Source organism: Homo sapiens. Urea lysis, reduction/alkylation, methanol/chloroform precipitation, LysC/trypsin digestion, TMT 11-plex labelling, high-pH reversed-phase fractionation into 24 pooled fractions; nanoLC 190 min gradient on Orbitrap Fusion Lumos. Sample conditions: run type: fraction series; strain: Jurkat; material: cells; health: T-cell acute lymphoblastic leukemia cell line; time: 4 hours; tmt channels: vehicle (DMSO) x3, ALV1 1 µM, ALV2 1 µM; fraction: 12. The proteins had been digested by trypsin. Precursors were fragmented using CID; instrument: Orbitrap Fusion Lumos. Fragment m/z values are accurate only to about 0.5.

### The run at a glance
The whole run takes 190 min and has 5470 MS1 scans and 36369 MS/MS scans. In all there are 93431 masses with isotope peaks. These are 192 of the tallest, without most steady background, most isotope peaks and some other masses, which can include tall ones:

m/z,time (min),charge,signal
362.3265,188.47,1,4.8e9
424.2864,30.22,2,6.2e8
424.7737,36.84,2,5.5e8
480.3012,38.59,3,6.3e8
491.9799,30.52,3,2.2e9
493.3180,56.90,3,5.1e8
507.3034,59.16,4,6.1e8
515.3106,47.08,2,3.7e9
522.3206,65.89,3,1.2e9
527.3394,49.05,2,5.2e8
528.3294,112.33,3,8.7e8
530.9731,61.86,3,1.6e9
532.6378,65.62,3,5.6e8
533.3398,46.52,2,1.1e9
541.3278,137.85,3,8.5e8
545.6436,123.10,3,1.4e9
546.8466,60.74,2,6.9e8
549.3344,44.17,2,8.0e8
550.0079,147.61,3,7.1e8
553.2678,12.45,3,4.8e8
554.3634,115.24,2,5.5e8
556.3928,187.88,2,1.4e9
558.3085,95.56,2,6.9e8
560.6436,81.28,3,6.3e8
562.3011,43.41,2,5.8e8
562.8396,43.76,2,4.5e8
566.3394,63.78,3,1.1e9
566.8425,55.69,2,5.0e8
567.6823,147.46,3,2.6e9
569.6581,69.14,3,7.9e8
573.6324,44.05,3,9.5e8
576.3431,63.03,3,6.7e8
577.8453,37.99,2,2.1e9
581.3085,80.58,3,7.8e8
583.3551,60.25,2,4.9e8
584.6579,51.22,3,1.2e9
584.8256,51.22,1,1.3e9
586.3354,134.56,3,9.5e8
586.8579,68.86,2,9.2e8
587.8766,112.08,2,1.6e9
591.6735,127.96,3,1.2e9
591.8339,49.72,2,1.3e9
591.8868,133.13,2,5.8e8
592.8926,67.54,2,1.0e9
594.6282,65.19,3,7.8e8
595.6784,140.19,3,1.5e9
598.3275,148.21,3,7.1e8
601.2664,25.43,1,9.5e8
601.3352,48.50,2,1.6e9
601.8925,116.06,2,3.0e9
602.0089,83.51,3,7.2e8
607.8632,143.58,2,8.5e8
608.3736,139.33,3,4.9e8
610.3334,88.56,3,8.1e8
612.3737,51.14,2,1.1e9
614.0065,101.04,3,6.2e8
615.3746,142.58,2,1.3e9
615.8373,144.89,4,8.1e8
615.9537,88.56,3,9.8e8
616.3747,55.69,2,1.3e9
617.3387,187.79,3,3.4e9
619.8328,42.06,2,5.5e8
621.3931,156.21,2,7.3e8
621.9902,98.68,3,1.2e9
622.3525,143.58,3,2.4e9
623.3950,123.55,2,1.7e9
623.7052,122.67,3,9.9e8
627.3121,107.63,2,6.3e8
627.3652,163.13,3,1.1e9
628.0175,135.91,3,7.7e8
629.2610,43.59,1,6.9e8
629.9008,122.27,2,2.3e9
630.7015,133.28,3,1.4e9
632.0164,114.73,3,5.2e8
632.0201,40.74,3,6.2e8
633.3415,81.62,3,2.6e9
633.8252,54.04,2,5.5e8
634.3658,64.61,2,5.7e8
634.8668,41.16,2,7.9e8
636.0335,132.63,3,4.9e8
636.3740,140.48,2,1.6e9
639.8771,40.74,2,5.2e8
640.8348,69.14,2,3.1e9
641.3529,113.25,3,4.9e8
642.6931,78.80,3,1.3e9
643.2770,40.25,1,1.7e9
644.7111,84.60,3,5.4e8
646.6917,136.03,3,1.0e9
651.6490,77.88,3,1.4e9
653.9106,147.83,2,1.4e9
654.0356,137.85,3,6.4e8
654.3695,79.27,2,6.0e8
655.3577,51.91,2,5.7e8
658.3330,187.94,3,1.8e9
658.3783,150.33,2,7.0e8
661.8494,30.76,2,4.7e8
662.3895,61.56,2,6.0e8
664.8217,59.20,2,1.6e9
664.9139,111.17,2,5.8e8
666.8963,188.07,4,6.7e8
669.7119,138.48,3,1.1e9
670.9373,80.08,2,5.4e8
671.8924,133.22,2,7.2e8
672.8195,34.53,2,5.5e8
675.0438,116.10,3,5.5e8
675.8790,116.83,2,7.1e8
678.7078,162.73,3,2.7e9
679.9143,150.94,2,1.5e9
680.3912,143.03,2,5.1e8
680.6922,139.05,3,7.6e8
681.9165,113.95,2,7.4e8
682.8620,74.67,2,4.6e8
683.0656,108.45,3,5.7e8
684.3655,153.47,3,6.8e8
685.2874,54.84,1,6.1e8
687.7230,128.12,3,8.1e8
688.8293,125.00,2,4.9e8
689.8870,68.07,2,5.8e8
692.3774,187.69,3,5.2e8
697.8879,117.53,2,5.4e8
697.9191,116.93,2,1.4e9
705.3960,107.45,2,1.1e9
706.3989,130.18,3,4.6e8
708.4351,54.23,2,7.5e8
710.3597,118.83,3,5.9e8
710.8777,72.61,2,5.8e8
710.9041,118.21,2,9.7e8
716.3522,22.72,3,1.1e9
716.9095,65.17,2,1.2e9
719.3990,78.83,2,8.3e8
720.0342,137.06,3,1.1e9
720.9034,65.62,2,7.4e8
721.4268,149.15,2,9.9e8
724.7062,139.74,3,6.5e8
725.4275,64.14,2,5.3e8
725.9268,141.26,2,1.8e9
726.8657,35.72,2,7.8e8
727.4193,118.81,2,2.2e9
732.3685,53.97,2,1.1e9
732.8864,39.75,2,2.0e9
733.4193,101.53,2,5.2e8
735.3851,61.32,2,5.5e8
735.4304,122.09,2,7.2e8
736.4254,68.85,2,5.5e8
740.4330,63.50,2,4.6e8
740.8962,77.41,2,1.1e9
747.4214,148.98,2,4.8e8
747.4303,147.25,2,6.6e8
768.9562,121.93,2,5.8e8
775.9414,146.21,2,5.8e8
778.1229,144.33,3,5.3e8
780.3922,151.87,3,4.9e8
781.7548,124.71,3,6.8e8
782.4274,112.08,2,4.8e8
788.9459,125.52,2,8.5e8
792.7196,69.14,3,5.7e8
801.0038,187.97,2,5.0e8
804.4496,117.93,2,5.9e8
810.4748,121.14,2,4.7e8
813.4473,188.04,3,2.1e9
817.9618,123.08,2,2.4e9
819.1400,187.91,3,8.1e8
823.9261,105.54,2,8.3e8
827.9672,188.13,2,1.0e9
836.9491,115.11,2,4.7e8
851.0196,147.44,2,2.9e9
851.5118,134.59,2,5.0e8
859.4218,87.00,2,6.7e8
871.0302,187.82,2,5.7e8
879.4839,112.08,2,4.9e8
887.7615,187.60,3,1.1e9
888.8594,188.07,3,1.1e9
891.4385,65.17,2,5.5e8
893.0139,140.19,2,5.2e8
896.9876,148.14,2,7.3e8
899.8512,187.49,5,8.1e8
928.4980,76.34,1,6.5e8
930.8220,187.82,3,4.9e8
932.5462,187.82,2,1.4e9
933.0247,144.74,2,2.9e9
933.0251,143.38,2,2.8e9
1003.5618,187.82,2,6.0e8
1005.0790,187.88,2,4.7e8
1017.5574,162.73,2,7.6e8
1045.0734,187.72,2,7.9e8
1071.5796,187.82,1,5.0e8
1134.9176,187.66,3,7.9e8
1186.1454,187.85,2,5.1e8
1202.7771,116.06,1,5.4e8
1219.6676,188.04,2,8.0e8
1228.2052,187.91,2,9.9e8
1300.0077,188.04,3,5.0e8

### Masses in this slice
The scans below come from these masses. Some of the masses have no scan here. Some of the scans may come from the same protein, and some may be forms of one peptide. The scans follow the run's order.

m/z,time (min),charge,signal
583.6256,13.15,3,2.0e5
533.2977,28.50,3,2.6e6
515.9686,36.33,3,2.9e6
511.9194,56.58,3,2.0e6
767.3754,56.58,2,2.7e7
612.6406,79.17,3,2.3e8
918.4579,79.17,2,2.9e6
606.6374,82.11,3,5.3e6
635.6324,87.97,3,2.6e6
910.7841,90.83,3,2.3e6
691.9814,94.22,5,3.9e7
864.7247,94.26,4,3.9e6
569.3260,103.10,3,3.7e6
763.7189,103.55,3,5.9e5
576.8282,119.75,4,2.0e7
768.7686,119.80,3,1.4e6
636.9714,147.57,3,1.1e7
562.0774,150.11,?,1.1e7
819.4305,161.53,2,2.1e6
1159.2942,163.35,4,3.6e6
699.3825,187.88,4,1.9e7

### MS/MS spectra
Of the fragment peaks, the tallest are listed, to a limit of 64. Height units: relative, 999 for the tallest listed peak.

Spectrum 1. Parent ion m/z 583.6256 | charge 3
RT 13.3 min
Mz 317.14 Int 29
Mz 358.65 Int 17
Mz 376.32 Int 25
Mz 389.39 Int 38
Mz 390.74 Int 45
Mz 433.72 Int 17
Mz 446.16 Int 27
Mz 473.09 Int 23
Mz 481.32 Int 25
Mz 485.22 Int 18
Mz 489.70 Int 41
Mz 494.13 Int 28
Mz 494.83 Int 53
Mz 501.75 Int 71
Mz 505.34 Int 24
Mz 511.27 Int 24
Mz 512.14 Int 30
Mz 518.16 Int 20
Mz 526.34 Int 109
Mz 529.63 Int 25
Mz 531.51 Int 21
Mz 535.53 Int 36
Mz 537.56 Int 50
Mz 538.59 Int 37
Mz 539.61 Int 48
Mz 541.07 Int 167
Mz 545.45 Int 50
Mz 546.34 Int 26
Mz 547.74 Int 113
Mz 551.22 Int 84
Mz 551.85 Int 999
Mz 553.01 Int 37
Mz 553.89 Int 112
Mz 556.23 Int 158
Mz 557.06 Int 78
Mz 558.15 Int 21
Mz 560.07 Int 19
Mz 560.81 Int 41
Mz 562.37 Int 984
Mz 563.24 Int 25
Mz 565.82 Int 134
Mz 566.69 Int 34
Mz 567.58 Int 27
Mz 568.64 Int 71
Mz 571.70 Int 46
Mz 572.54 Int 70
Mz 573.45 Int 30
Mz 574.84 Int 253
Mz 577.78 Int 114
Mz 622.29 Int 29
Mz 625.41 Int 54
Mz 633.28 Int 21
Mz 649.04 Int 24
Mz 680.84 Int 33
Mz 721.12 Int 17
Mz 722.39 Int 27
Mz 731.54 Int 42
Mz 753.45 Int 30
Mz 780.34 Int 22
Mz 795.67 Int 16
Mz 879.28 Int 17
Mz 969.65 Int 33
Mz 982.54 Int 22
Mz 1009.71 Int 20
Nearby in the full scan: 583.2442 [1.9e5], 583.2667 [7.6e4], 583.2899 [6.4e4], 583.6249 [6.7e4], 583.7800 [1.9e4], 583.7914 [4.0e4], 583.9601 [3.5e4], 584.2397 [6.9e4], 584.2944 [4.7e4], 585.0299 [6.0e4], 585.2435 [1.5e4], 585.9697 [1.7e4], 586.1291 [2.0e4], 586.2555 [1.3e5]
Putative peptide: [TMT6plex]-M[Oxidation]QQM[Oxidation]SEQVHTLR
Estimated probability: 90%
Lower-ranked matches: n/a
Source protein: Golgin subfamily A member 2 (GOLGA2, Q08379)
Marked peaks:
| m/z | ion |
|---|---|
| 389.39 | y3 |
| 526.34 | y4 |
| 625.41 | y5 |
| 753.45 | y6 |
| 969.65 | y8 |
| 505.34 | b2 |
| 633.28 | b3 |
| 780.34 | b4 |
| 562.37 | b7++ |
| 680.84 | b9++ |
| 553.89 | b7-H2O++ |
| 577.78 | precursor-H2O+++ |

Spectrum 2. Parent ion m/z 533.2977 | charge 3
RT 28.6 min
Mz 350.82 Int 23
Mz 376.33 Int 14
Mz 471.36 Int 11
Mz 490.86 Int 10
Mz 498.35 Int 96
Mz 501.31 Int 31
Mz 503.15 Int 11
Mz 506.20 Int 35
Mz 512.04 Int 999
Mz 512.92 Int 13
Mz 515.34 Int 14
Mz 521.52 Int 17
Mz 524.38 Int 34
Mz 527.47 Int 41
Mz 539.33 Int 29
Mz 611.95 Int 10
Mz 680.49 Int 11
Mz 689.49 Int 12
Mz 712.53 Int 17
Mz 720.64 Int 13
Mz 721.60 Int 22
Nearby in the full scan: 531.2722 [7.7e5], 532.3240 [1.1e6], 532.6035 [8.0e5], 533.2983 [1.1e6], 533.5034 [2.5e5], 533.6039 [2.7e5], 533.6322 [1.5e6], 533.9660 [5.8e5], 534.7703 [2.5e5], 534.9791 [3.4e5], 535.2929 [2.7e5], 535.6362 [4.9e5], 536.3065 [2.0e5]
Putative peptide: [TMT6plex]-K[TMT6plex]LPM[Oxidation]DYSNR
Estimated probability: 90%
Lower-ranked matches: n/a
Source protein: Activity-dependent neuroprotector homeobox protein 2 (ADNP2, Q6IQ32)
Marked peaks:
| m/z | ion |
|---|---|
| 539.33 | y4 |
| 506.20 | y8++ |
| 350.82 | b2++ |
| 527.47 | precursor-H2O+++ |

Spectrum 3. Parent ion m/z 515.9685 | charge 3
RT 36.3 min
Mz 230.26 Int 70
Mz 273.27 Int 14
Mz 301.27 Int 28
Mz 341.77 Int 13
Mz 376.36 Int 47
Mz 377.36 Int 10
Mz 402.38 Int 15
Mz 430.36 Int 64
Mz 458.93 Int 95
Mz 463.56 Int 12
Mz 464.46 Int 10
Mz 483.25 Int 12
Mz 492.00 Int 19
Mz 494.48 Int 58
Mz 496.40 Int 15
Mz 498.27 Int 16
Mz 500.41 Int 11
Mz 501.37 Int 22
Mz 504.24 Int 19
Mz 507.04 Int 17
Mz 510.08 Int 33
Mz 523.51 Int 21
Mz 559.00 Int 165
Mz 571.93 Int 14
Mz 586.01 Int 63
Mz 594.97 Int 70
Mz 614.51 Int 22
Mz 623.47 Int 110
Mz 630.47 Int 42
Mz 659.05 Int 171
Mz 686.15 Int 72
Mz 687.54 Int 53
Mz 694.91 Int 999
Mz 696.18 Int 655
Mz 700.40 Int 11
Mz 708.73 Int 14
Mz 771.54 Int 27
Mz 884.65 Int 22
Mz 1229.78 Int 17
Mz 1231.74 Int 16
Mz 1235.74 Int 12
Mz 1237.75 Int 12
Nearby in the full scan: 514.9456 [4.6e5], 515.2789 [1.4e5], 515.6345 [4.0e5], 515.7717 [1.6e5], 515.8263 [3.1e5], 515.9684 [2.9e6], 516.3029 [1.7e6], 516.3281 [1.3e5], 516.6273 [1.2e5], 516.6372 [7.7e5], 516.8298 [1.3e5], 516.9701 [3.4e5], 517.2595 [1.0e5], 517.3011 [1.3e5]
Putative peptide: [TMT6plex]-SSPEEQLGIK[TMT6plex]
Estimated probability: 90%
Lower-ranked matches: n/a
Source protein: E3 ubiquitin-protein ligase LNX (LNX1, Q8TBB1)
Marked peaks:
| m/z | ion |
|---|---|
| 376.36 | y1 |
| 458.93 | y6++ |
| 523.51 | y7++ |
| 1229.78 | y9 |
| 501.37 | b3 |
| 630.47 | b4 |
| 586.01 | b9++ |
| 510.08 | precursor-H2O+++ |
| 377.36 | y1 isotope |

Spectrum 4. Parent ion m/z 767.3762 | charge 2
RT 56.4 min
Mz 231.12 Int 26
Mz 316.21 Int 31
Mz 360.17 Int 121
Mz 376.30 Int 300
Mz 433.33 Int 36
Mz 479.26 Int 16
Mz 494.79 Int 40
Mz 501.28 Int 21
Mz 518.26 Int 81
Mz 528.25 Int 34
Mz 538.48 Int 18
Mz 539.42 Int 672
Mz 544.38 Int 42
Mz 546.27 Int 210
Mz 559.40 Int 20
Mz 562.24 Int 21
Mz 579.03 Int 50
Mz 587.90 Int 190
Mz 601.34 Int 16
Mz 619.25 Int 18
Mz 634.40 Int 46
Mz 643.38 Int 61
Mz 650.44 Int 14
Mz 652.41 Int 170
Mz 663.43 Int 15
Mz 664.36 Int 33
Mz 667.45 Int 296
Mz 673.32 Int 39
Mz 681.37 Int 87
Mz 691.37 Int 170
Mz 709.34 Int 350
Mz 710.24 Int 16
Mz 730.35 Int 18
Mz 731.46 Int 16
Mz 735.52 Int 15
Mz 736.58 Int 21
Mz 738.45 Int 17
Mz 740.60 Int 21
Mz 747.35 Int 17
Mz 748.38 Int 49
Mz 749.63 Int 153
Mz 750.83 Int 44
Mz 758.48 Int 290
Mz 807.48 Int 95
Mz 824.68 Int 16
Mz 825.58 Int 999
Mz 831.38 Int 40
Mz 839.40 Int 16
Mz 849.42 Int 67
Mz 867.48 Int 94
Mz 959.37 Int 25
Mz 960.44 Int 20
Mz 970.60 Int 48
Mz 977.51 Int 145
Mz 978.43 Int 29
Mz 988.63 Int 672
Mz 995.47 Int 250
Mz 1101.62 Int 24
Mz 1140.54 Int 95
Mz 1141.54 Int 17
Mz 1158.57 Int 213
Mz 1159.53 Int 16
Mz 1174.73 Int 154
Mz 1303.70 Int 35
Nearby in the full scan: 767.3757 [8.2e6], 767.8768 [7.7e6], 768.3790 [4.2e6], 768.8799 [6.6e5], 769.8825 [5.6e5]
Putative peptide: TEEWYGTQYK[TMT6plex]
Estimated probability: 99%
Lower-ranked matches: n/a
Source protein: Insulin-degrading enzyme (IDE, P14735)
Marked peaks:
| m/z | ion |
|---|---|
| 376.30 | y1 |
| 539.42 | y2 |
| 667.45 | y3 |
| 825.58 | y5 |
| 988.63 | y6 |
| 494.79 | y6++ |
| 1174.73 | y7 |
| 587.90 | y7++ |
| 1303.70 | y8 |
| 652.41 | y8++ |
| 231.12 | b2 |
| 360.17 | b3 |
| 546.27 | b4 |
| 709.34 | b5 |
| 867.48 | b7 |
| 995.47 | b8 |
| 1158.57 | b9 |
| 807.48 | y5-H2O |
| 970.60 | y6-H2O |
| 579.03 | y7-H2O++ |
| 643.38 | y8-H2O++ |
| 528.25 | b4-H2O |
| 691.37 | b5-H2O |
| 748.38 | b6-H2O |
| 849.42 | b7-H2O |
| 977.51 | b8-H2O |
| 1140.54 | b9-H2O |
| 518.26 | a4 |
| 681.37 | a5 |
| 758.48 | precursor-H2O++ |
| 710.24 | b5 isotope |
| 1159.53 | b9 isotope |

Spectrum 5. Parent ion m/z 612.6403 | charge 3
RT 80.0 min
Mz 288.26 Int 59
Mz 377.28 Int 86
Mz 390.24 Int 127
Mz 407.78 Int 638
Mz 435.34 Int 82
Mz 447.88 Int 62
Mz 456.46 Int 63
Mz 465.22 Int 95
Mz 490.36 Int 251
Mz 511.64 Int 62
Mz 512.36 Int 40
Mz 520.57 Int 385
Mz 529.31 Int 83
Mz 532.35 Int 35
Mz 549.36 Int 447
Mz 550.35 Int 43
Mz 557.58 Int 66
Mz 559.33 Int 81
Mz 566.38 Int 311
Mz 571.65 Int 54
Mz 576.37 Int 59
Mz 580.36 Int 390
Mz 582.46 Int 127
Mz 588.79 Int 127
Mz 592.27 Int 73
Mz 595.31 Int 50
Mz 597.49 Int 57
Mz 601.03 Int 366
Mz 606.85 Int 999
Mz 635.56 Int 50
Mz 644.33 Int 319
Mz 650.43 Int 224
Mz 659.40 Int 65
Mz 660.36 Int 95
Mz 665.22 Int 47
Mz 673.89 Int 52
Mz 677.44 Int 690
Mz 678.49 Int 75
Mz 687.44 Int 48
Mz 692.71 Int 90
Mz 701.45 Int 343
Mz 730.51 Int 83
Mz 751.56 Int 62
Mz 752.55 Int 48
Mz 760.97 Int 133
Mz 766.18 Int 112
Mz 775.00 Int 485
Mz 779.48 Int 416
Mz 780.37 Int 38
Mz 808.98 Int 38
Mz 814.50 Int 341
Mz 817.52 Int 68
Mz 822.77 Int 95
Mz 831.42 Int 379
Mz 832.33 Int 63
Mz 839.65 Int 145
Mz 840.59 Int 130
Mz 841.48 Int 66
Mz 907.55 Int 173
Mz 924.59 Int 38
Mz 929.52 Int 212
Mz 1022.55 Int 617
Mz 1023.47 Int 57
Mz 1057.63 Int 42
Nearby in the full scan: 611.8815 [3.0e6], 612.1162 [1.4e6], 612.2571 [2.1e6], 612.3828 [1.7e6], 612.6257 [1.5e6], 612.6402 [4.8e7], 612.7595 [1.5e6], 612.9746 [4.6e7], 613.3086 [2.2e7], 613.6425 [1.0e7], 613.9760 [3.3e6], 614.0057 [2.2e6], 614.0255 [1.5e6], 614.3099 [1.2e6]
Putative peptide: [TMT6plex]-FIC[Carbamidomethyl]EQDHQNFLR
Estimated probability: 99%
Lower-ranked matches: n/a
Source protein: Heat shock protein 105 kDa (HSPH1, Q92598)
Marked peaks:
| m/z | ion |
|---|---|
| 288.26 | y2 |
| 435.34 | y3 |
| 549.36 | y4 |
| 677.44 | y5 |
| 814.50 | y6 |
| 407.78 | y6++ |
| 929.52 | y7 |
| 465.22 | y7++ |
| 1057.63 | y8 |
| 529.31 | y8++ |
| 673.89 | y10++ |
| 730.51 | y11++ |
| 377.28 | b1 |
| 490.36 | b2 |
| 650.43 | b3 |
| 779.48 | b4 |
| 907.55 | b5 |
| 1022.55 | b6 |
| 580.36 | b7++ |
| 644.33 | b8++ |
| 701.45 | b9++ |
| 775.00 | b10++ |
| 831.42 | b11++ |
| 532.35 | y4-NH3 |
| 659.40 | y5-H2O |
| 660.36 | y5-NH3 |
| 390.24 | b4++ or y9-H2O+++ |
| 606.85 | precursor-H2O+++ |
| 550.35 | y4 isotope |
| 678.49 | y5 isotope |
| 780.37 | b4 isotope |
| 1023.47 | b6 isotope |

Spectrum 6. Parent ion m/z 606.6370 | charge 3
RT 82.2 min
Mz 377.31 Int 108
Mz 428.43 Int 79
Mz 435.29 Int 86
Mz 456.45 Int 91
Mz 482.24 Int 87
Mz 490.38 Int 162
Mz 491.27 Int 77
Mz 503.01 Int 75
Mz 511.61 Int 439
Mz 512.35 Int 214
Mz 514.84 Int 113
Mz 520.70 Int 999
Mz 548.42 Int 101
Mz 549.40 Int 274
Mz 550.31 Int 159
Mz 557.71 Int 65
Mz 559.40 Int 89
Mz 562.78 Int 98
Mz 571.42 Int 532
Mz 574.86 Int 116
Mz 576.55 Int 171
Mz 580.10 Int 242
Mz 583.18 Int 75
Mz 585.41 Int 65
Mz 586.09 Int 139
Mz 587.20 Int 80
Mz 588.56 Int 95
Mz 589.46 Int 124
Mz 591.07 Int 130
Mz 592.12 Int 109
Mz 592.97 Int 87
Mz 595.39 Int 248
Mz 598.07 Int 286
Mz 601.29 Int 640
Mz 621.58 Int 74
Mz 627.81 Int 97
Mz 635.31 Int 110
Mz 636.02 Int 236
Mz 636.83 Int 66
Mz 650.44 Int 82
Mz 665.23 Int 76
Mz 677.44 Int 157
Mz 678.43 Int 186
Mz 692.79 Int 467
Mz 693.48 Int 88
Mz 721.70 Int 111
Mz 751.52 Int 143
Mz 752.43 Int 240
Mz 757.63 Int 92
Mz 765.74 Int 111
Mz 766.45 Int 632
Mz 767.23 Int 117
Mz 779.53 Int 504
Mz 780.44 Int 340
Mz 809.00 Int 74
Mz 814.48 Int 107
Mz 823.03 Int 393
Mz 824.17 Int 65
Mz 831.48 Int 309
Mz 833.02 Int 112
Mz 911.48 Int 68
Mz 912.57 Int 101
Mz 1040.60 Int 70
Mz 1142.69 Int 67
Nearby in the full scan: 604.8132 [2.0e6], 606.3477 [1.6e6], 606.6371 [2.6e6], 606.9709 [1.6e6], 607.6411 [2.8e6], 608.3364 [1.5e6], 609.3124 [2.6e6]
Relative to scan 5, the neutral mass is about 18.01 Da lighter. Recurring here: that scan's b1, b2, b3, b4, y3, y4, y5 and y6. Shifted by that mass, divided by the ion's charge: scan 5's b7++ to 571.42, b8++ to 635.31, b9++ to 692.79, y7 to 911.48, y7++ to 456.45.
Putative peptide: [TMT6plex]-FIC[Carbamidomethyl]EQD[Dehydrated]HQNFLR
Estimated probability: 85%
Lower-ranked matches: n/a
Source protein: Heat shock protein 105 kDa (HSPH1, Q92598)
Marked peaks:
| m/z | ion |
|---|---|
| 435.29 | y3 |
| 549.40 | y4 |
| 677.44 | y5 |
| 814.48 | y6 |
| 911.48 | y7 |
| 456.45 | y7++ |
| 520.70 | y8++ |
| 665.23 | y10++ |
| 721.70 | y11++ |
| 377.31 | b1 |
| 490.38 | b2 |
| 650.44 | b3 |
| 779.53 | b4 |
| 503.01 | b6++ |
| 571.42 | b7++ |
| 635.31 | b8++ |
| 692.79 | b9++ |

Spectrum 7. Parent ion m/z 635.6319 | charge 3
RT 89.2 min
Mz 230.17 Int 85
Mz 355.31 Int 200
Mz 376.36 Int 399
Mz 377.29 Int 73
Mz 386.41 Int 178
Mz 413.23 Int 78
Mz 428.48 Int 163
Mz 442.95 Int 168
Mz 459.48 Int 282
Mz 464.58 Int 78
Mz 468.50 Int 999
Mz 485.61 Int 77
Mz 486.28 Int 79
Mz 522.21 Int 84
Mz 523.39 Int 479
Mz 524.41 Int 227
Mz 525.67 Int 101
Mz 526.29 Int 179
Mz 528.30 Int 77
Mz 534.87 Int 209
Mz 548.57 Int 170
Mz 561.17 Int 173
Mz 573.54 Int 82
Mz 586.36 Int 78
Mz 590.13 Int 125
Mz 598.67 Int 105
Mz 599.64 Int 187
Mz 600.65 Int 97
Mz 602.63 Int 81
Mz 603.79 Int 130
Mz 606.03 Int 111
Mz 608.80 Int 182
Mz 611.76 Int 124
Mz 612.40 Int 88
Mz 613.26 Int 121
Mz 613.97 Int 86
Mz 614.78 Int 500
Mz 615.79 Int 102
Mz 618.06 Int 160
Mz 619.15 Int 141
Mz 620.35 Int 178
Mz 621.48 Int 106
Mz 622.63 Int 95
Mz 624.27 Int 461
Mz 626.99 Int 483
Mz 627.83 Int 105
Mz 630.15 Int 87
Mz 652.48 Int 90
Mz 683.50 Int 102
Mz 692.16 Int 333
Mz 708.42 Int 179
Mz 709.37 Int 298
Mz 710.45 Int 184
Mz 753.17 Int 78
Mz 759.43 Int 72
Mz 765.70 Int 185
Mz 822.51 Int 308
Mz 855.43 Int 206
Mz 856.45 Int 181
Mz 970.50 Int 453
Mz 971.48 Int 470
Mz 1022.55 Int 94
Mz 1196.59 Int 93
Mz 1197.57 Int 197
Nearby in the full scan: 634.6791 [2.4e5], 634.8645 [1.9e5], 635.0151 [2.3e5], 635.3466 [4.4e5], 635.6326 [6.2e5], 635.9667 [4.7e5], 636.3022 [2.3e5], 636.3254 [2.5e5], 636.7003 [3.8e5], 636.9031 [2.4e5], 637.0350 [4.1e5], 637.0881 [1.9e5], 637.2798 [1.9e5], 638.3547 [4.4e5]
Putative peptide: [TMT6plex]-C[Carbamidomethyl]PYC[Carbamidomethyl]DFYFM[Oxidation]K[TMT6plex]
Estimated probability: 50%
Lower-ranked matches: n/a
Source protein: Zinc finger protein ZFAT (ZFAT, Q9P243), if the peptide is right
Marked peaks:
| m/z | ion |
|---|---|
| 376.36 | y1 |
| 523.39 | y2 |
| 548.57 | y6++ |
| 692.16 | b8++ |
| 765.70 | b9++ |
| 377.29 | y1 isotope |
| 524.41 | y2 isotope |

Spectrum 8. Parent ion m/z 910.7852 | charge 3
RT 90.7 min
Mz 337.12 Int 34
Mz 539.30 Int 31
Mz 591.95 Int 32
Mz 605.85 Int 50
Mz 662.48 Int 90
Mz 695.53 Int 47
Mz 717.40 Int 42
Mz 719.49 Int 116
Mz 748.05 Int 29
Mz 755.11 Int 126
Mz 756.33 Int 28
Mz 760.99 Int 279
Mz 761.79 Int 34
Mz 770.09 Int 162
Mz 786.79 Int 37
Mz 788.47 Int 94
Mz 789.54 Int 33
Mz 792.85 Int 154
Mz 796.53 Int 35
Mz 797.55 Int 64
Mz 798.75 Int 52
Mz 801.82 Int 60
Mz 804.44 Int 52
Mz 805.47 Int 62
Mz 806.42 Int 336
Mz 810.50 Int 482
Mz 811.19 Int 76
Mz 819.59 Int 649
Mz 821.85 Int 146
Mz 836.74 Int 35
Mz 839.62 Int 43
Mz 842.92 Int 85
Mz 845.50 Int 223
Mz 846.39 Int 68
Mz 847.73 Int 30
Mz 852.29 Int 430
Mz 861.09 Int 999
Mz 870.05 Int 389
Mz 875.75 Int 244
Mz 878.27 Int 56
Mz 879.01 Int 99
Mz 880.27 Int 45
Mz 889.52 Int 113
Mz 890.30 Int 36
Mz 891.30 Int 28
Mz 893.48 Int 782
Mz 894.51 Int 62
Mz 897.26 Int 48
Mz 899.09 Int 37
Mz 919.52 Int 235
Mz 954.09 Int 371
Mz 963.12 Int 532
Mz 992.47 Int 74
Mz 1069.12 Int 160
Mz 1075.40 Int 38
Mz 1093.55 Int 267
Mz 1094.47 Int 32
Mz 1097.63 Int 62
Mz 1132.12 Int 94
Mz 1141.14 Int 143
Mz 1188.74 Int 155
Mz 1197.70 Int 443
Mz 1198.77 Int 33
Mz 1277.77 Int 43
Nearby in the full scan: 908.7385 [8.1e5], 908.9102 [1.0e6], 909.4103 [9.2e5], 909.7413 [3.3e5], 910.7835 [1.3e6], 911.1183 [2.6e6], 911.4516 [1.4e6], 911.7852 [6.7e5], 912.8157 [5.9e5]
Putative peptide: [TMT6plex]-TNHIGHTGYLNTVTVSPDGSLC[Carbamidomethyl]AS
Estimated probability: 99%
Lower-ranked matches: n/a
Source protein: Small ribosomal subunit protein RACK1 (RACK1, P63244)
Marked peaks:
| m/z | ion |
|---|---|
| 337.12 | y3 |
| 806.42 | y8 |
| 893.48 | y9 |
| 992.47 | y10 |
| 1093.55 | y11 |
| 695.53 | b4 |
| 889.52 | b6 |
| 605.85 | b9++ |
| 662.48 | b10++ |
| 719.49 | b11++ |
| 770.09 | b12++ |
| 819.59 | b13++ |
| 870.05 | b14++ |
| 919.52 | b15++ |
| 963.12 | b16++ |
| 1069.12 | b18++ |
| 1097.63 | b19++ |
| 1141.14 | b20++ |
| 1197.70 | b21++ |
| 1277.77 | b22++ |
| 852.29 | b22+++ |
| 788.47 | y8-H2O |
| 810.50 | b13-H2O++ |
| 861.09 | b14-H2O++ |
| 954.09 | b16-H2O++ |
| 1132.12 | b20-H2O++ |
| 1188.74 | b21-H2O++ |
| 789.54 | y8-H2O isotope |
| 894.51 | y9 isotope |
| 1094.47 | y11 isotope |

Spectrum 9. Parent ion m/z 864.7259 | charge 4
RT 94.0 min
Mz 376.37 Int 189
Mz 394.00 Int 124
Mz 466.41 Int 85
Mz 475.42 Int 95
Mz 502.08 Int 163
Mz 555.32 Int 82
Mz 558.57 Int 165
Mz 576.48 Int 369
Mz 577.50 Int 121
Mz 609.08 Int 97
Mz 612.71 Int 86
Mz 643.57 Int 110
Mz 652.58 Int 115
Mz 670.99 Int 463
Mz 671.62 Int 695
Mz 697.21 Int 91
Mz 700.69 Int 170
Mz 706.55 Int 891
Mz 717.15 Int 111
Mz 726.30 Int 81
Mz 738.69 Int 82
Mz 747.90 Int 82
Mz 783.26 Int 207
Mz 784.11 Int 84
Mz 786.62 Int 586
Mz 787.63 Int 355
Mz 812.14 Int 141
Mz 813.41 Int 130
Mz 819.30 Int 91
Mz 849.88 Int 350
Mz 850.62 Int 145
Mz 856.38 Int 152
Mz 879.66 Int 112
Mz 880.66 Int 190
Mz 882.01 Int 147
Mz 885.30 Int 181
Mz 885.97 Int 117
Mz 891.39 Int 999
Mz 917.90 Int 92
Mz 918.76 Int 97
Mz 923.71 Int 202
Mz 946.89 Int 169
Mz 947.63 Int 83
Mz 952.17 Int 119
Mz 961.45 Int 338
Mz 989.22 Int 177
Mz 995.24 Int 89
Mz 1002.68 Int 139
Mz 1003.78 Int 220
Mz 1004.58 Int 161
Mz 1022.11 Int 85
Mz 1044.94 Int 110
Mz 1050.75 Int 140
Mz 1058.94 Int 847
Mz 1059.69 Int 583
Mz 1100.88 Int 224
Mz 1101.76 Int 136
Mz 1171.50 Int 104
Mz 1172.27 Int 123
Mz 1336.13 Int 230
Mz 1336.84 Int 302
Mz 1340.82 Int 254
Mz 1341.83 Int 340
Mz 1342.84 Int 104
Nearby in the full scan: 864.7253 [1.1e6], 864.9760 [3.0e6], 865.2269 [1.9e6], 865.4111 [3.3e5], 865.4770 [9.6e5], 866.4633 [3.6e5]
Putative peptide: [TMT6plex]-RSEAEEAITSFNGHK[TMT6plex]PPGSSEPITVK[TMT6plex]
Estimated probability: 99%
Lower-ranked matches: n/a
Source protein: ELAV-like protein 1 (ELAVL1, Q15717)
Marked peaks:
| m/z | ion |
|---|---|
| 376.37 | y1 |
| 475.42 | y2 |
| 576.48 | y3 |
| 786.62 | y5 |
| 394.00 | y5++ |
| 1002.68 | y7 |
| 1340.82 | y11 |
| 670.99 | y11++ |
| 849.88 | y12++ |
| 612.71 | y13+++ |
| 946.89 | y14++ |
| 1003.78 | y15++ |
| 1171.50 | y18++ |
| 466.41 | b6++ |
| 609.08 | b9++ |
| 652.58 | b10++ |
| 783.26 | b12++ |
| 1058.94 | b15++ |
| 738.69 | b16+++ |
| 1336.13 | b21++ |
| 502.08 | b7++ or y7++ |
| 558.57 | b8++ or y3-H2O |
| 577.50 | y3 isotope |
| 787.63 | y5 isotope |

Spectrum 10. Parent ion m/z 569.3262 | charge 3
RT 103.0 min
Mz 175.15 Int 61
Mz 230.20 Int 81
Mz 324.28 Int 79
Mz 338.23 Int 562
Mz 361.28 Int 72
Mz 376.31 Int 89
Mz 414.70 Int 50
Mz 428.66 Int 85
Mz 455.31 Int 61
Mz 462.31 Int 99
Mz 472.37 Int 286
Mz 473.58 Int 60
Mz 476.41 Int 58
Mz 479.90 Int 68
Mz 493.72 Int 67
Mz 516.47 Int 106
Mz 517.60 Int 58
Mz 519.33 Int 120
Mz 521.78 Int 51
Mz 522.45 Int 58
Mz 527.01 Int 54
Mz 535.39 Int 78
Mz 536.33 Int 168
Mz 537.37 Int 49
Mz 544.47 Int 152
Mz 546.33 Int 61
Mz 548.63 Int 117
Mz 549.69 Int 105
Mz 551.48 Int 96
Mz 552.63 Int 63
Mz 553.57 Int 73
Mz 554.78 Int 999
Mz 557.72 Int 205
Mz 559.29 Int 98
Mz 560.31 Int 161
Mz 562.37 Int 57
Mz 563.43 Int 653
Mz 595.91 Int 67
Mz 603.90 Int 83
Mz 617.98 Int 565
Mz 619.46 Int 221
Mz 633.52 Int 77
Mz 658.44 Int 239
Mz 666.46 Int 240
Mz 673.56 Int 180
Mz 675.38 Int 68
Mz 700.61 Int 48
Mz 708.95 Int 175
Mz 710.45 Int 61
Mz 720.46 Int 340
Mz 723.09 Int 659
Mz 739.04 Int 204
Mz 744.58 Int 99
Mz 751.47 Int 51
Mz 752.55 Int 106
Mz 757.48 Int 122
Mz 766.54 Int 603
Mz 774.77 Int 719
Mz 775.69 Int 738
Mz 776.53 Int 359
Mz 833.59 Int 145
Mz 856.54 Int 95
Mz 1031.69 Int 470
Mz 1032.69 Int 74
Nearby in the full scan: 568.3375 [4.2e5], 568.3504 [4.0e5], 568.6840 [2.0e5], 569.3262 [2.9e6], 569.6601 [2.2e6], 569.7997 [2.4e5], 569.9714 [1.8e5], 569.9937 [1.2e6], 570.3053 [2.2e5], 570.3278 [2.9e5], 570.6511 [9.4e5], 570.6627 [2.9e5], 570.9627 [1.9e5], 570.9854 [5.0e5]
Putative peptide: [TMT6plex]-MTGRPTLTFPISR
Estimated probability: 99%
Lower-ranked matches: n/a
Source protein: Phosphorylase b kinase regulatory subunit alpha, liver isoform (PHKA2, P46019)
Marked peaks:
| m/z | ion |
|---|---|
| 175.15 | y1 |
| 472.37 | y4 |
| 619.46 | y5 |
| 720.46 | y6 |
| 833.59 | y7 |
| 1031.69 | y9 |
| 516.47 | y9++ |
| 673.56 | y12++ |
| 361.28 | b1 |
| 462.31 | b2 |
| 519.33 | b3 |
| 675.38 | b4 |
| 338.23 | b4++ |
| 544.47 | b8++ |
| 617.98 | b9++ |
| 666.46 | b10++ |
| 723.09 | b11++ |
| 766.54 | b12++ |
| 455.31 | y4-NH3 |
| 658.44 | b4-NH3 |
| 856.54 | b6-NH3 |
| 535.39 | b8-H2O++ |
| 757.48 | b12-H2O++ |
| 563.43 | precursor-H2O+++ |
| 1032.69 | y9 isotope |

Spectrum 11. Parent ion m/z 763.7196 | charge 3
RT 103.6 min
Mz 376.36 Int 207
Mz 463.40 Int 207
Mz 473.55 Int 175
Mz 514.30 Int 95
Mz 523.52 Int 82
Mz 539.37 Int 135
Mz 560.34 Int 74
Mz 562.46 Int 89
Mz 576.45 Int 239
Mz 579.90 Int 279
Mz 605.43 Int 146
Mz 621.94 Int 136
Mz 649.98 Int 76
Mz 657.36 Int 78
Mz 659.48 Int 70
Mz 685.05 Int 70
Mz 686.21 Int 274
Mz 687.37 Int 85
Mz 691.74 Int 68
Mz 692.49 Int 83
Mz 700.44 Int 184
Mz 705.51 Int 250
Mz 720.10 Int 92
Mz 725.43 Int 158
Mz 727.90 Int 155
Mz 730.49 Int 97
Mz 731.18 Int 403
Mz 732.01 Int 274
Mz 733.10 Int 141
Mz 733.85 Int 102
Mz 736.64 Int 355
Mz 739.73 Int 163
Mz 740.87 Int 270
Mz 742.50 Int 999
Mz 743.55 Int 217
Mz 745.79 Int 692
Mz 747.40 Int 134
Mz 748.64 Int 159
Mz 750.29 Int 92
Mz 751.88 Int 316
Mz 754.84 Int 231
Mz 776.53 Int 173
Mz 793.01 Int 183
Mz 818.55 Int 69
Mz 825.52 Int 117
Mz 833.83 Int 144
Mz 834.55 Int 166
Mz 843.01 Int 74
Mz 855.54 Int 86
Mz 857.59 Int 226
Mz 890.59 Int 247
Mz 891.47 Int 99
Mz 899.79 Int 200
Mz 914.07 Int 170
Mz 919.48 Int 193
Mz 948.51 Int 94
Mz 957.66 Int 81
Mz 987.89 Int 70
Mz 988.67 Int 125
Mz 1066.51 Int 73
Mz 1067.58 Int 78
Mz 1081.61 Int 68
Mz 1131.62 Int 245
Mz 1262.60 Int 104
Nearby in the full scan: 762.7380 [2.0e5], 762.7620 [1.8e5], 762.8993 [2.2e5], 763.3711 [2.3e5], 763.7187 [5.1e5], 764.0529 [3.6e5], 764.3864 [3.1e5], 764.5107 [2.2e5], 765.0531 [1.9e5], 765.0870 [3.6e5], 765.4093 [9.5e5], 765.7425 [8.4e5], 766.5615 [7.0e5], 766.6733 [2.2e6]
Putative peptide: [TMT6plex]-IM[Oxidation]DQWPDMHNAEISK[TMT6plex]
Estimated probability: 99%
Lower-ranked matches: n/a
Source protein: Transcription factor SOX-12 (SOX12, O15370)
Marked peaks:
| m/z | ion |
|---|---|
| 376.36 | y1 |
| 463.40 | y2 |
| 576.45 | y3 |
| 705.51 | y4 |
| 776.53 | y5 |
| 890.59 | y6 |
| 579.90 | y8++ |
| 686.21 | y10++ |
| 843.01 | y12++ |
| 649.98 | y14+++ |
| 605.43 | b3 |
| 919.48 | b5 |
| 1131.62 | b7 |
| 1262.60 | b8 |
| 700.44 | b9++ |
| 793.01 | b11++ |
| 857.59 | b12++ |
| 914.07 | b13++ |
| 957.66 | b14++ |
| 748.64 | b10-H2O++ |
| 948.51 | b14-H2O++ |
| 891.47 | y6 isotope |

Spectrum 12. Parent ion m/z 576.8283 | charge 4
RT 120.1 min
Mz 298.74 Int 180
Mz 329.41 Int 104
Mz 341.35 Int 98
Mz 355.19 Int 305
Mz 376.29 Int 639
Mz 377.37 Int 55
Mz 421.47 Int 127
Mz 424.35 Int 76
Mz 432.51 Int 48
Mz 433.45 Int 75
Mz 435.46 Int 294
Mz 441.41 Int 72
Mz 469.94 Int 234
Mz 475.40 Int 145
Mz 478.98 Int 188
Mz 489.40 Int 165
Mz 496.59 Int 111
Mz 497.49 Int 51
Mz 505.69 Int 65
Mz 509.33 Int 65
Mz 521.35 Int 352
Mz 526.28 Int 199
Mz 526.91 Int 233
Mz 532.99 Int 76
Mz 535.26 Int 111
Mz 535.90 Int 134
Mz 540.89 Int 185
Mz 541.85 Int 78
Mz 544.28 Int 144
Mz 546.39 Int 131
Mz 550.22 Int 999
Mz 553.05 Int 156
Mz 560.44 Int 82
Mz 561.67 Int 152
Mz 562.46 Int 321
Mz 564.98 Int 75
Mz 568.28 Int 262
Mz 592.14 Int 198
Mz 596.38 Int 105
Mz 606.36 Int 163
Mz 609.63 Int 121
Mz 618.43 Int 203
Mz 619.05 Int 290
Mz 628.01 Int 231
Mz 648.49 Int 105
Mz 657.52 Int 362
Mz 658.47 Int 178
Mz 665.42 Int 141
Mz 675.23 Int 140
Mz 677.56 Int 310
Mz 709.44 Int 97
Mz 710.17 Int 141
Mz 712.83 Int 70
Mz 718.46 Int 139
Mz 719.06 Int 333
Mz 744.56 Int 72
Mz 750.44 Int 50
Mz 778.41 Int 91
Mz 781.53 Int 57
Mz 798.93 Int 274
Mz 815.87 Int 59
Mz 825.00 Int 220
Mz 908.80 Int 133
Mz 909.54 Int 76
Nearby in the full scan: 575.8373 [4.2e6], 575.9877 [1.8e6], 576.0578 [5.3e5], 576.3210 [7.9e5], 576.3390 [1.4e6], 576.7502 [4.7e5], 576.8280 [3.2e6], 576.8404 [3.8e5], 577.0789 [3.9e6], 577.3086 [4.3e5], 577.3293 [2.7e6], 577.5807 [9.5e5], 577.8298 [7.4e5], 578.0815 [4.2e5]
Putative peptide: [TMT6plex]-GHGDIC[Carbamidomethyl]SLLLQHSPALK[TMT6plex]
Estimated probability: 99%
Lower-ranked matches: n/a
Source protein: Ankyrin repeat domain-containing protein 39 (ANKRD39, Q53RE8)
Marked peaks:
| m/z | ion |
|---|---|
| 376.29 | y1 |
| 489.40 | y2 |
| 560.44 | y3 |
| 657.52 | y4 |
| 329.41 | y4++ |
| 744.56 | y5 |
| 441.41 | y6++ |
| 618.43 | y9++ |
| 675.23 | y10++ |
| 718.46 | y11++ |
| 628.01 | y15+++ |
| 424.35 | b2 |
| 596.38 | b4 |
| 298.74 | b4++ |
| 709.44 | b5 |
| 355.19 | b5++ |
| 435.46 | b6++ |
| 478.98 | b7++ |
| 535.26 | b8++ |
| 592.14 | b9++ |
| 648.49 | b10++ |
| 521.35 | b12+++ |
| 550.22 | b13+++ |
| 908.80 | b15++ |
| 377.37 | y1 isotope |
| 658.47 | y4 isotope |

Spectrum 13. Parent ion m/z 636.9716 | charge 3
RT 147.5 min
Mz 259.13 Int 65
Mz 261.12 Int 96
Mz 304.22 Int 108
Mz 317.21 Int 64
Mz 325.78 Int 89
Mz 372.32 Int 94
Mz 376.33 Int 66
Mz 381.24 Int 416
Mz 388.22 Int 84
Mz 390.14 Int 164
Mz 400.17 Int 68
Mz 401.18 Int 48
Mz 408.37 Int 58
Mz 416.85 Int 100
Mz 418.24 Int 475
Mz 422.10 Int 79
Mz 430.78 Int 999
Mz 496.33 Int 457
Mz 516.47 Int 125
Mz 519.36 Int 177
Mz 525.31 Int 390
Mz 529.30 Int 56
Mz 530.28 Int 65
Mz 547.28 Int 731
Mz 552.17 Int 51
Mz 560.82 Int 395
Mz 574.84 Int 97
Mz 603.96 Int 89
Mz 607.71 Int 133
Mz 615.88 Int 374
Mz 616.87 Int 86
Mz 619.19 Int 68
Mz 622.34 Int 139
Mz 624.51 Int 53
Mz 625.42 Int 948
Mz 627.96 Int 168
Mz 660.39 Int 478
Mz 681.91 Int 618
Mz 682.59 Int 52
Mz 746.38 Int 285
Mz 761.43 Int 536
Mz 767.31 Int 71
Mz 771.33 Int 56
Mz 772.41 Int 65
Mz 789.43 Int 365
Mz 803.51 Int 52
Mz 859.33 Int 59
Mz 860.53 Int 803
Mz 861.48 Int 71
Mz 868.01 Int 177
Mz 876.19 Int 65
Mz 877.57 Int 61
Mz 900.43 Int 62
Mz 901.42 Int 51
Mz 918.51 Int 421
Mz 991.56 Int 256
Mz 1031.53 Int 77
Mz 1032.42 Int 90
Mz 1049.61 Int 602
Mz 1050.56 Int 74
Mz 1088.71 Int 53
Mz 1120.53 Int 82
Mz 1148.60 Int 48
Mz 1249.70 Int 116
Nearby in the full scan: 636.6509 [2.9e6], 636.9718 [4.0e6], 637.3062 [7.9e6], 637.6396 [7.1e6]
Putative peptide: [TMT6plex]-SAMNQVMEELENER
Estimated probability: 99%
Lower-ranked matches: n/a
Source protein: F-BAR and double SH3 domains protein 2 (FCHSD2, O94868)
Marked peaks:
| m/z | ion |
|---|---|
| 304.22 | y2 |
| 418.24 | y3 |
| 547.28 | y4 |
| 660.39 | y5 |
| 789.43 | y6 |
| 918.51 | y7 |
| 1049.61 | y8 |
| 525.31 | y8++ |
| 1148.60 | y9 |
| 574.84 | y9++ |
| 317.21 | b1 |
| 388.22 | b2 |
| 519.36 | b3 |
| 381.24 | b5++ |
| 860.53 | b6 |
| 430.78 | b6++ |
| 991.56 | b7 |
| 496.33 | b7++ |
| 1120.53 | b8 |
| 560.82 | b8++ |
| 1249.70 | b9 |
| 625.42 | b9++ |
| 681.91 | b10++ |
| 746.38 | b11++ |
| 803.51 | b12++ |
| 868.01 | b13++ |
| 400.17 | y3-H2O |
| 529.30 | y4-H2O |
| 530.28 | y4-NH3 |
| 771.33 | y6-H2O |
| 772.41 | y6-NH3 |
| 900.43 | y7-H2O |
| 1031.53 | y8-H2O |
| 516.47 | y8-H2O++ |
| 761.43 | b5 or y12++ |
| 861.48 | b6 isotope |
| 1050.56 | y8 isotope |

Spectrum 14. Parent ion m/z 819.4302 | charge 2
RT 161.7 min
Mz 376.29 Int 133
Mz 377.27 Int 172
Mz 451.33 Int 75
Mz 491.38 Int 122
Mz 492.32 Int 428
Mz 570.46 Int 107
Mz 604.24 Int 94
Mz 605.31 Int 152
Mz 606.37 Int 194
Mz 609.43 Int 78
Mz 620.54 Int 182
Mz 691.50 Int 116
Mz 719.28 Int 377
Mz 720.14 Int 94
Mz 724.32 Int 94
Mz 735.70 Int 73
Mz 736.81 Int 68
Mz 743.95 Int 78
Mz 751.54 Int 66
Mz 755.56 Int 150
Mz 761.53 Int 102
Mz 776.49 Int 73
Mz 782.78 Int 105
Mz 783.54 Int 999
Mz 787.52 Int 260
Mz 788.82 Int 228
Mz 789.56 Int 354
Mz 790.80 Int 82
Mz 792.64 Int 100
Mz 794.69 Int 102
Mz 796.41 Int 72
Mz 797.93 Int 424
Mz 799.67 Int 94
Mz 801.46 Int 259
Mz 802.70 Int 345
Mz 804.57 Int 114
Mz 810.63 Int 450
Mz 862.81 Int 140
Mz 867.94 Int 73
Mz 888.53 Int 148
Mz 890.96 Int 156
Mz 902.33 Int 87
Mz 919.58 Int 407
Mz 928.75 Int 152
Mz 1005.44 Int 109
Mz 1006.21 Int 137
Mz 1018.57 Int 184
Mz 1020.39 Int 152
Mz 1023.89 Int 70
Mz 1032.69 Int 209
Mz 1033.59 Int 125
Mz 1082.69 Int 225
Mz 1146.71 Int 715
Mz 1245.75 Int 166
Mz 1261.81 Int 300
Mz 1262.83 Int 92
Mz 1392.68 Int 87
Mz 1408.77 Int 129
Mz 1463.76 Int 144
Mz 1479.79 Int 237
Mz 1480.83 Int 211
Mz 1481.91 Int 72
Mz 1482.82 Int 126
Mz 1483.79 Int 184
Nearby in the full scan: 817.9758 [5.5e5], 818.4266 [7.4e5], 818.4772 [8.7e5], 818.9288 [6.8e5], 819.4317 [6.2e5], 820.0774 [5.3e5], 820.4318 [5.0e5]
Putative peptide: [TMT6plex]-FDQVTVYYFAR
Estimated probability: 99%
Lower-ranked matches: n/a
Source protein: Cysteine/serine-rich nuclear protein 2 (CSRNP2, Q9H175)
Marked peaks:
| m/z | ion |
|---|---|
| 919.58 | y7 |
| 1018.57 | y8 |
| 1146.71 | y9 |
| 1261.81 | y10 |
| 377.27 | b1 |
| 492.32 | b2 |
| 620.54 | b3 |
| 1082.69 | b7 |
| 1245.75 | b8 |
| 1392.68 | b9 |
| 1463.76 | b10 |
| 376.29 | y3-NH3 |
| 801.46 | y6-NH3 |
| 451.33 | y7-H2O++ |
| 691.50 | a4 |
| 719.28 | y5 or b4 |
| 810.63 | precursor-H2O++ |
| 1262.83 | y10 isotope |

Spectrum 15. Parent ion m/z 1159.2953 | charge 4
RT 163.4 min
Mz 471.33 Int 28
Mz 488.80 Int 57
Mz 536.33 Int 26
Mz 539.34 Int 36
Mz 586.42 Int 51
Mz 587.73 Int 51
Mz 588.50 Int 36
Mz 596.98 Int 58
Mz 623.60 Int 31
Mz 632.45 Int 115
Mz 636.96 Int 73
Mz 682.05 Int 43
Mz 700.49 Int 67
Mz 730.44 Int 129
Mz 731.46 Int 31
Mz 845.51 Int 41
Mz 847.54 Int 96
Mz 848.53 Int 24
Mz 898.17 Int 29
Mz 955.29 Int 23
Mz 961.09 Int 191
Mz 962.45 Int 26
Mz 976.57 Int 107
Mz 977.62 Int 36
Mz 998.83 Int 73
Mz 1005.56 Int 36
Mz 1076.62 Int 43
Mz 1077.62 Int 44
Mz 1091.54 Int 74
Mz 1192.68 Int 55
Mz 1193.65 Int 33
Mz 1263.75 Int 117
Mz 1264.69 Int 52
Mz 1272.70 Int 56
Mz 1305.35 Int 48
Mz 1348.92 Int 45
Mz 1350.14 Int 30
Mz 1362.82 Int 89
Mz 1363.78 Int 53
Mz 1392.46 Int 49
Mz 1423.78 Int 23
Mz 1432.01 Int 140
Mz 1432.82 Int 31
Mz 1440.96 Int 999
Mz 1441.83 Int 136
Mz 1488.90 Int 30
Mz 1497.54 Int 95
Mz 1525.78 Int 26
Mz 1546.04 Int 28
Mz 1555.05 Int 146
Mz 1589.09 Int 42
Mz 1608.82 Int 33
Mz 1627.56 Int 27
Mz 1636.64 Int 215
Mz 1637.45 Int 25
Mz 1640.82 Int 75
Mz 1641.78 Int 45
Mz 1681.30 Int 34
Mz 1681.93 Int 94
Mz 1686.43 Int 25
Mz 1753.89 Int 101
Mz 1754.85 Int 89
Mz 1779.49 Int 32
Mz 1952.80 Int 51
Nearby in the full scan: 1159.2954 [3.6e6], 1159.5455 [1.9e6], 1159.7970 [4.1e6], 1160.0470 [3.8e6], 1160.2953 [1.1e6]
Putative peptide: [TMT6plex]-LQDNFETDAVYDLPSSSEDQLLEHAEGQPVAC[Carbamidomethyl]N[Deamidated]GHC[Carbamidomethyl]K[TMT6plex] as its M+1 isotope
Estimated probability: 90%
Lower-ranked matches: n/a
Source protein: m7GpppN-mRNA hydrolase (DCP2, Q8IU60)
Marked peaks:
| m/z | ion |
|---|---|
| 536.33 | y2 |
| 730.44 | y4 |
| 845.51 | y5 |
| 1005.56 | y6 |
| 1076.62 | y7 |
| 1272.70 | y9 |
| 636.96 | y9++ |
| 898.17 | y14++ |
| 1305.35 | y21++ |
| 1348.92 | y22++ |
| 1392.46 | y23++ |
| 1440.96 | y24++ |
| 961.09 | y24+++ |
| 1497.54 | y25++ |
| 1555.05 | y26++ |
| 1636.64 | y27++ |
| 471.33 | b2 |
| 586.42 | b3 |
| 700.49 | b4 |
| 847.54 | b5 |
| 976.57 | b6 |
| 1077.62 | b7 |
| 1192.68 | b8 |
| 1263.75 | b9 |
| 632.45 | b9++ |
| 1362.82 | b10 |
| 1525.78 | b11 |
| 1753.89 | b13 |
| 1681.30 | b28++ |
| 1432.01 | y24-H2O++ |
| 731.46 | y4 isotope |
| 848.53 | b5 isotope |
| 977.62 | b6 isotope |
| 1193.65 | b8 isotope |
| 1264.69 | b9 isotope |
| 1363.78 | b10 isotope |
| 1754.85 | b13 isotope |

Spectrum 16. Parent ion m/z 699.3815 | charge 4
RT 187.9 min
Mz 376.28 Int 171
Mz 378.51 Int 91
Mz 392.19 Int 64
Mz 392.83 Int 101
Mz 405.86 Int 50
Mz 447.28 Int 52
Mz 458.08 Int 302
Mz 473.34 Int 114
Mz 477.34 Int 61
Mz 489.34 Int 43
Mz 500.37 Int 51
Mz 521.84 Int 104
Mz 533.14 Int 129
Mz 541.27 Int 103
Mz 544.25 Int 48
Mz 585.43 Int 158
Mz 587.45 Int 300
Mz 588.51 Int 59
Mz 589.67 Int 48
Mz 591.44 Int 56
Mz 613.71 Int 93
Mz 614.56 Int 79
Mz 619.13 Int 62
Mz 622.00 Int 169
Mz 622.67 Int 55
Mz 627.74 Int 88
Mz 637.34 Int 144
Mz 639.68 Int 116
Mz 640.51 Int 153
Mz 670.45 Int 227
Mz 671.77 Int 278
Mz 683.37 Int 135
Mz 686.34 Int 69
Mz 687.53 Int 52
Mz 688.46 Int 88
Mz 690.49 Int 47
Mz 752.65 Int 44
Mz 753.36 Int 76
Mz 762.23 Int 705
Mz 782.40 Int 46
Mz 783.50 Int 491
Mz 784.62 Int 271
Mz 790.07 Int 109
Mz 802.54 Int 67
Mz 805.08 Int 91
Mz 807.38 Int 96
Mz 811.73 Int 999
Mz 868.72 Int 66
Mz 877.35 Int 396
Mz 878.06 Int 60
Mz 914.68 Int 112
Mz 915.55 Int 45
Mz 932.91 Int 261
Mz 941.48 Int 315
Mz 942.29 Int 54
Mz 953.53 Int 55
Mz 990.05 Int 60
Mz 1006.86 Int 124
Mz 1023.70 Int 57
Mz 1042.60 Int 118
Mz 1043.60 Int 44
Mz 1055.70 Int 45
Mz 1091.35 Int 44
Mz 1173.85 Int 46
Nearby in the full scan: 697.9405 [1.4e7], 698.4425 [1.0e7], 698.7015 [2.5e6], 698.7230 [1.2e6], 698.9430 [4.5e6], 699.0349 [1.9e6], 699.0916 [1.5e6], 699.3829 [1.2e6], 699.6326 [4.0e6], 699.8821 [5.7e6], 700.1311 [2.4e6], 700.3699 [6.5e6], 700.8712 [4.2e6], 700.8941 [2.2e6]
Putative peptide: [TMT6plex]-QAALGIMQMVEDTLIEHAHTK[TMT6plex]
Estimated probability: 99%
Lower-ranked matches: n/a
Source protein: Insulin-degrading enzyme (IDE, P14735)
Marked peaks:
| m/z | ion |
|---|---|
| 376.28 | y1 |
| 477.34 | y2 |
| 762.23 | y11++ |
| 811.73 | y12++ |
| 541.27 | y12+++ |
| 877.35 | y13++ |
| 941.48 | y14++ |
| 1006.86 | y15++ |
| 500.37 | b3 |
| 670.45 | b5 |
| 783.50 | b6 |
| 914.68 | b7 |
| 1042.60 | b8 |
| 521.84 | b8++ |
| 587.45 | b9++ |
| 637.34 | b10++ |
| 1055.70 | b17++ |
| 688.46 | y10-H2O++ |
| 585.43 | a4 or y13+++ |
| 627.74 | y14+++ or b10-H2O++ |
| 807.38 | b20+++ or y20-H2O+++ |
| 784.62 | b6 isotope |
| 915.55 | b7 isotope |
| 1043.60 | b8 isotope |

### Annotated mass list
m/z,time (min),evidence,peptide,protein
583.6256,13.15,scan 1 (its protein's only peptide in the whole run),[TMT6plex]-M[Oxidation]QQM[Oxidation]SEQVHTLR,GOLGA2 (rests on one peptide)
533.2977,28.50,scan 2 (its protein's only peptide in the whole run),[TMT6plex]-K[TMT6plex]LPM[Oxidation]DYSNR,ADNP2 (rests on one peptide)
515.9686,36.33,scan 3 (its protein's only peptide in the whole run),[TMT6plex]-SSPEEQLGIK[TMT6plex],LNX1 (rests on one peptide)
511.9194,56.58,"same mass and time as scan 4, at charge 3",TEEWYGTQYK[TMT6plex],IDE
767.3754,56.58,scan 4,TEEWYGTQYK[TMT6plex],IDE
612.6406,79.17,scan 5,[TMT6plex]-FIC[Carbamidomethyl]EQDHQNFLR,HSPH1
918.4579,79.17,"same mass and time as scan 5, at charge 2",[TMT6plex]-FIC[Carbamidomethyl]EQDHQNFLR,HSPH1
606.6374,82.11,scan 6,[TMT6plex]-FIC[Carbamidomethyl]EQD[Dehydrated]HQNFLR,HSPH1
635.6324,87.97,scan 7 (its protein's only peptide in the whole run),[TMT6plex]-C[Carbamidomethyl]PYC[Carbamidomethyl]DFYFM[Oxidation]K[TMT6plex] (uncertain),"ZFAT, if the peptide is right (rests on one peptide)"
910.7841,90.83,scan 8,[TMT6plex]-TNHIGHTGYLNTVTVSPDGSLC[Carbamidomethyl]AS,RACK1
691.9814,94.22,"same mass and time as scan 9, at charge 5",[TMT6plex]-RSEAEEAITSFNGHK[TMT6plex]PPGSSEPITVK[TMT6plex],ELAVL1
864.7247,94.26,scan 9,[TMT6plex]-RSEAEEAITSFNGHK[TMT6plex]PPGSSEPITVK[TMT6plex],ELAVL1
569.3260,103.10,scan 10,[TMT6plex]-MTGRPTLTFPISR,PHKA2
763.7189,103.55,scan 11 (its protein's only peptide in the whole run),[TMT6plex]-IM[Oxidation]DQWPDMHNAEISK[TMT6plex],SOX12 (rests on one peptide)
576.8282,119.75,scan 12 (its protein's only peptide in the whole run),[TMT6plex]-GHGDIC[Carbamidomethyl]SLLLQHSPALK[TMT6plex],ANKRD39 (rests on one peptide)
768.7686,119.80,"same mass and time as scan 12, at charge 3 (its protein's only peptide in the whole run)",[TMT6plex]-GHGDIC[Carbamidomethyl]SLLLQHSPALK[TMT6plex],ANKRD39 (rests on one peptide)
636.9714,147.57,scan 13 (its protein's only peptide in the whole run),[TMT6plex]-SAMNQVMEELENER,FCHSD2 (rests on one peptide)
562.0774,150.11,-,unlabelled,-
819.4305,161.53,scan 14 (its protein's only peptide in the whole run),[TMT6plex]-FDQVTVYYFAR,CSRNP2 (rests on one peptide)
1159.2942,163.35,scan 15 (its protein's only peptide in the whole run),[TMT6plex]-LQDNFETDAVYDLPSSSEDQLLEHAEGQPVAC[Carbamidomethyl]N[Deamidated]GHC[Carbamidomethyl]K[TMT6plex] as its M+1 isotope,DCP2 (rests on one peptide)
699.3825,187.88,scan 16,[TMT6plex]-QAALGIMQMVEDTLIEHAHTK[TMT6plex],IDE

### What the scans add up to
- Scans 4 and 16: 2 peptides of Insulin-degrading enzyme (IDE, P14735). These scans cover residues 492-501 and 736-756 of its 1019 residues.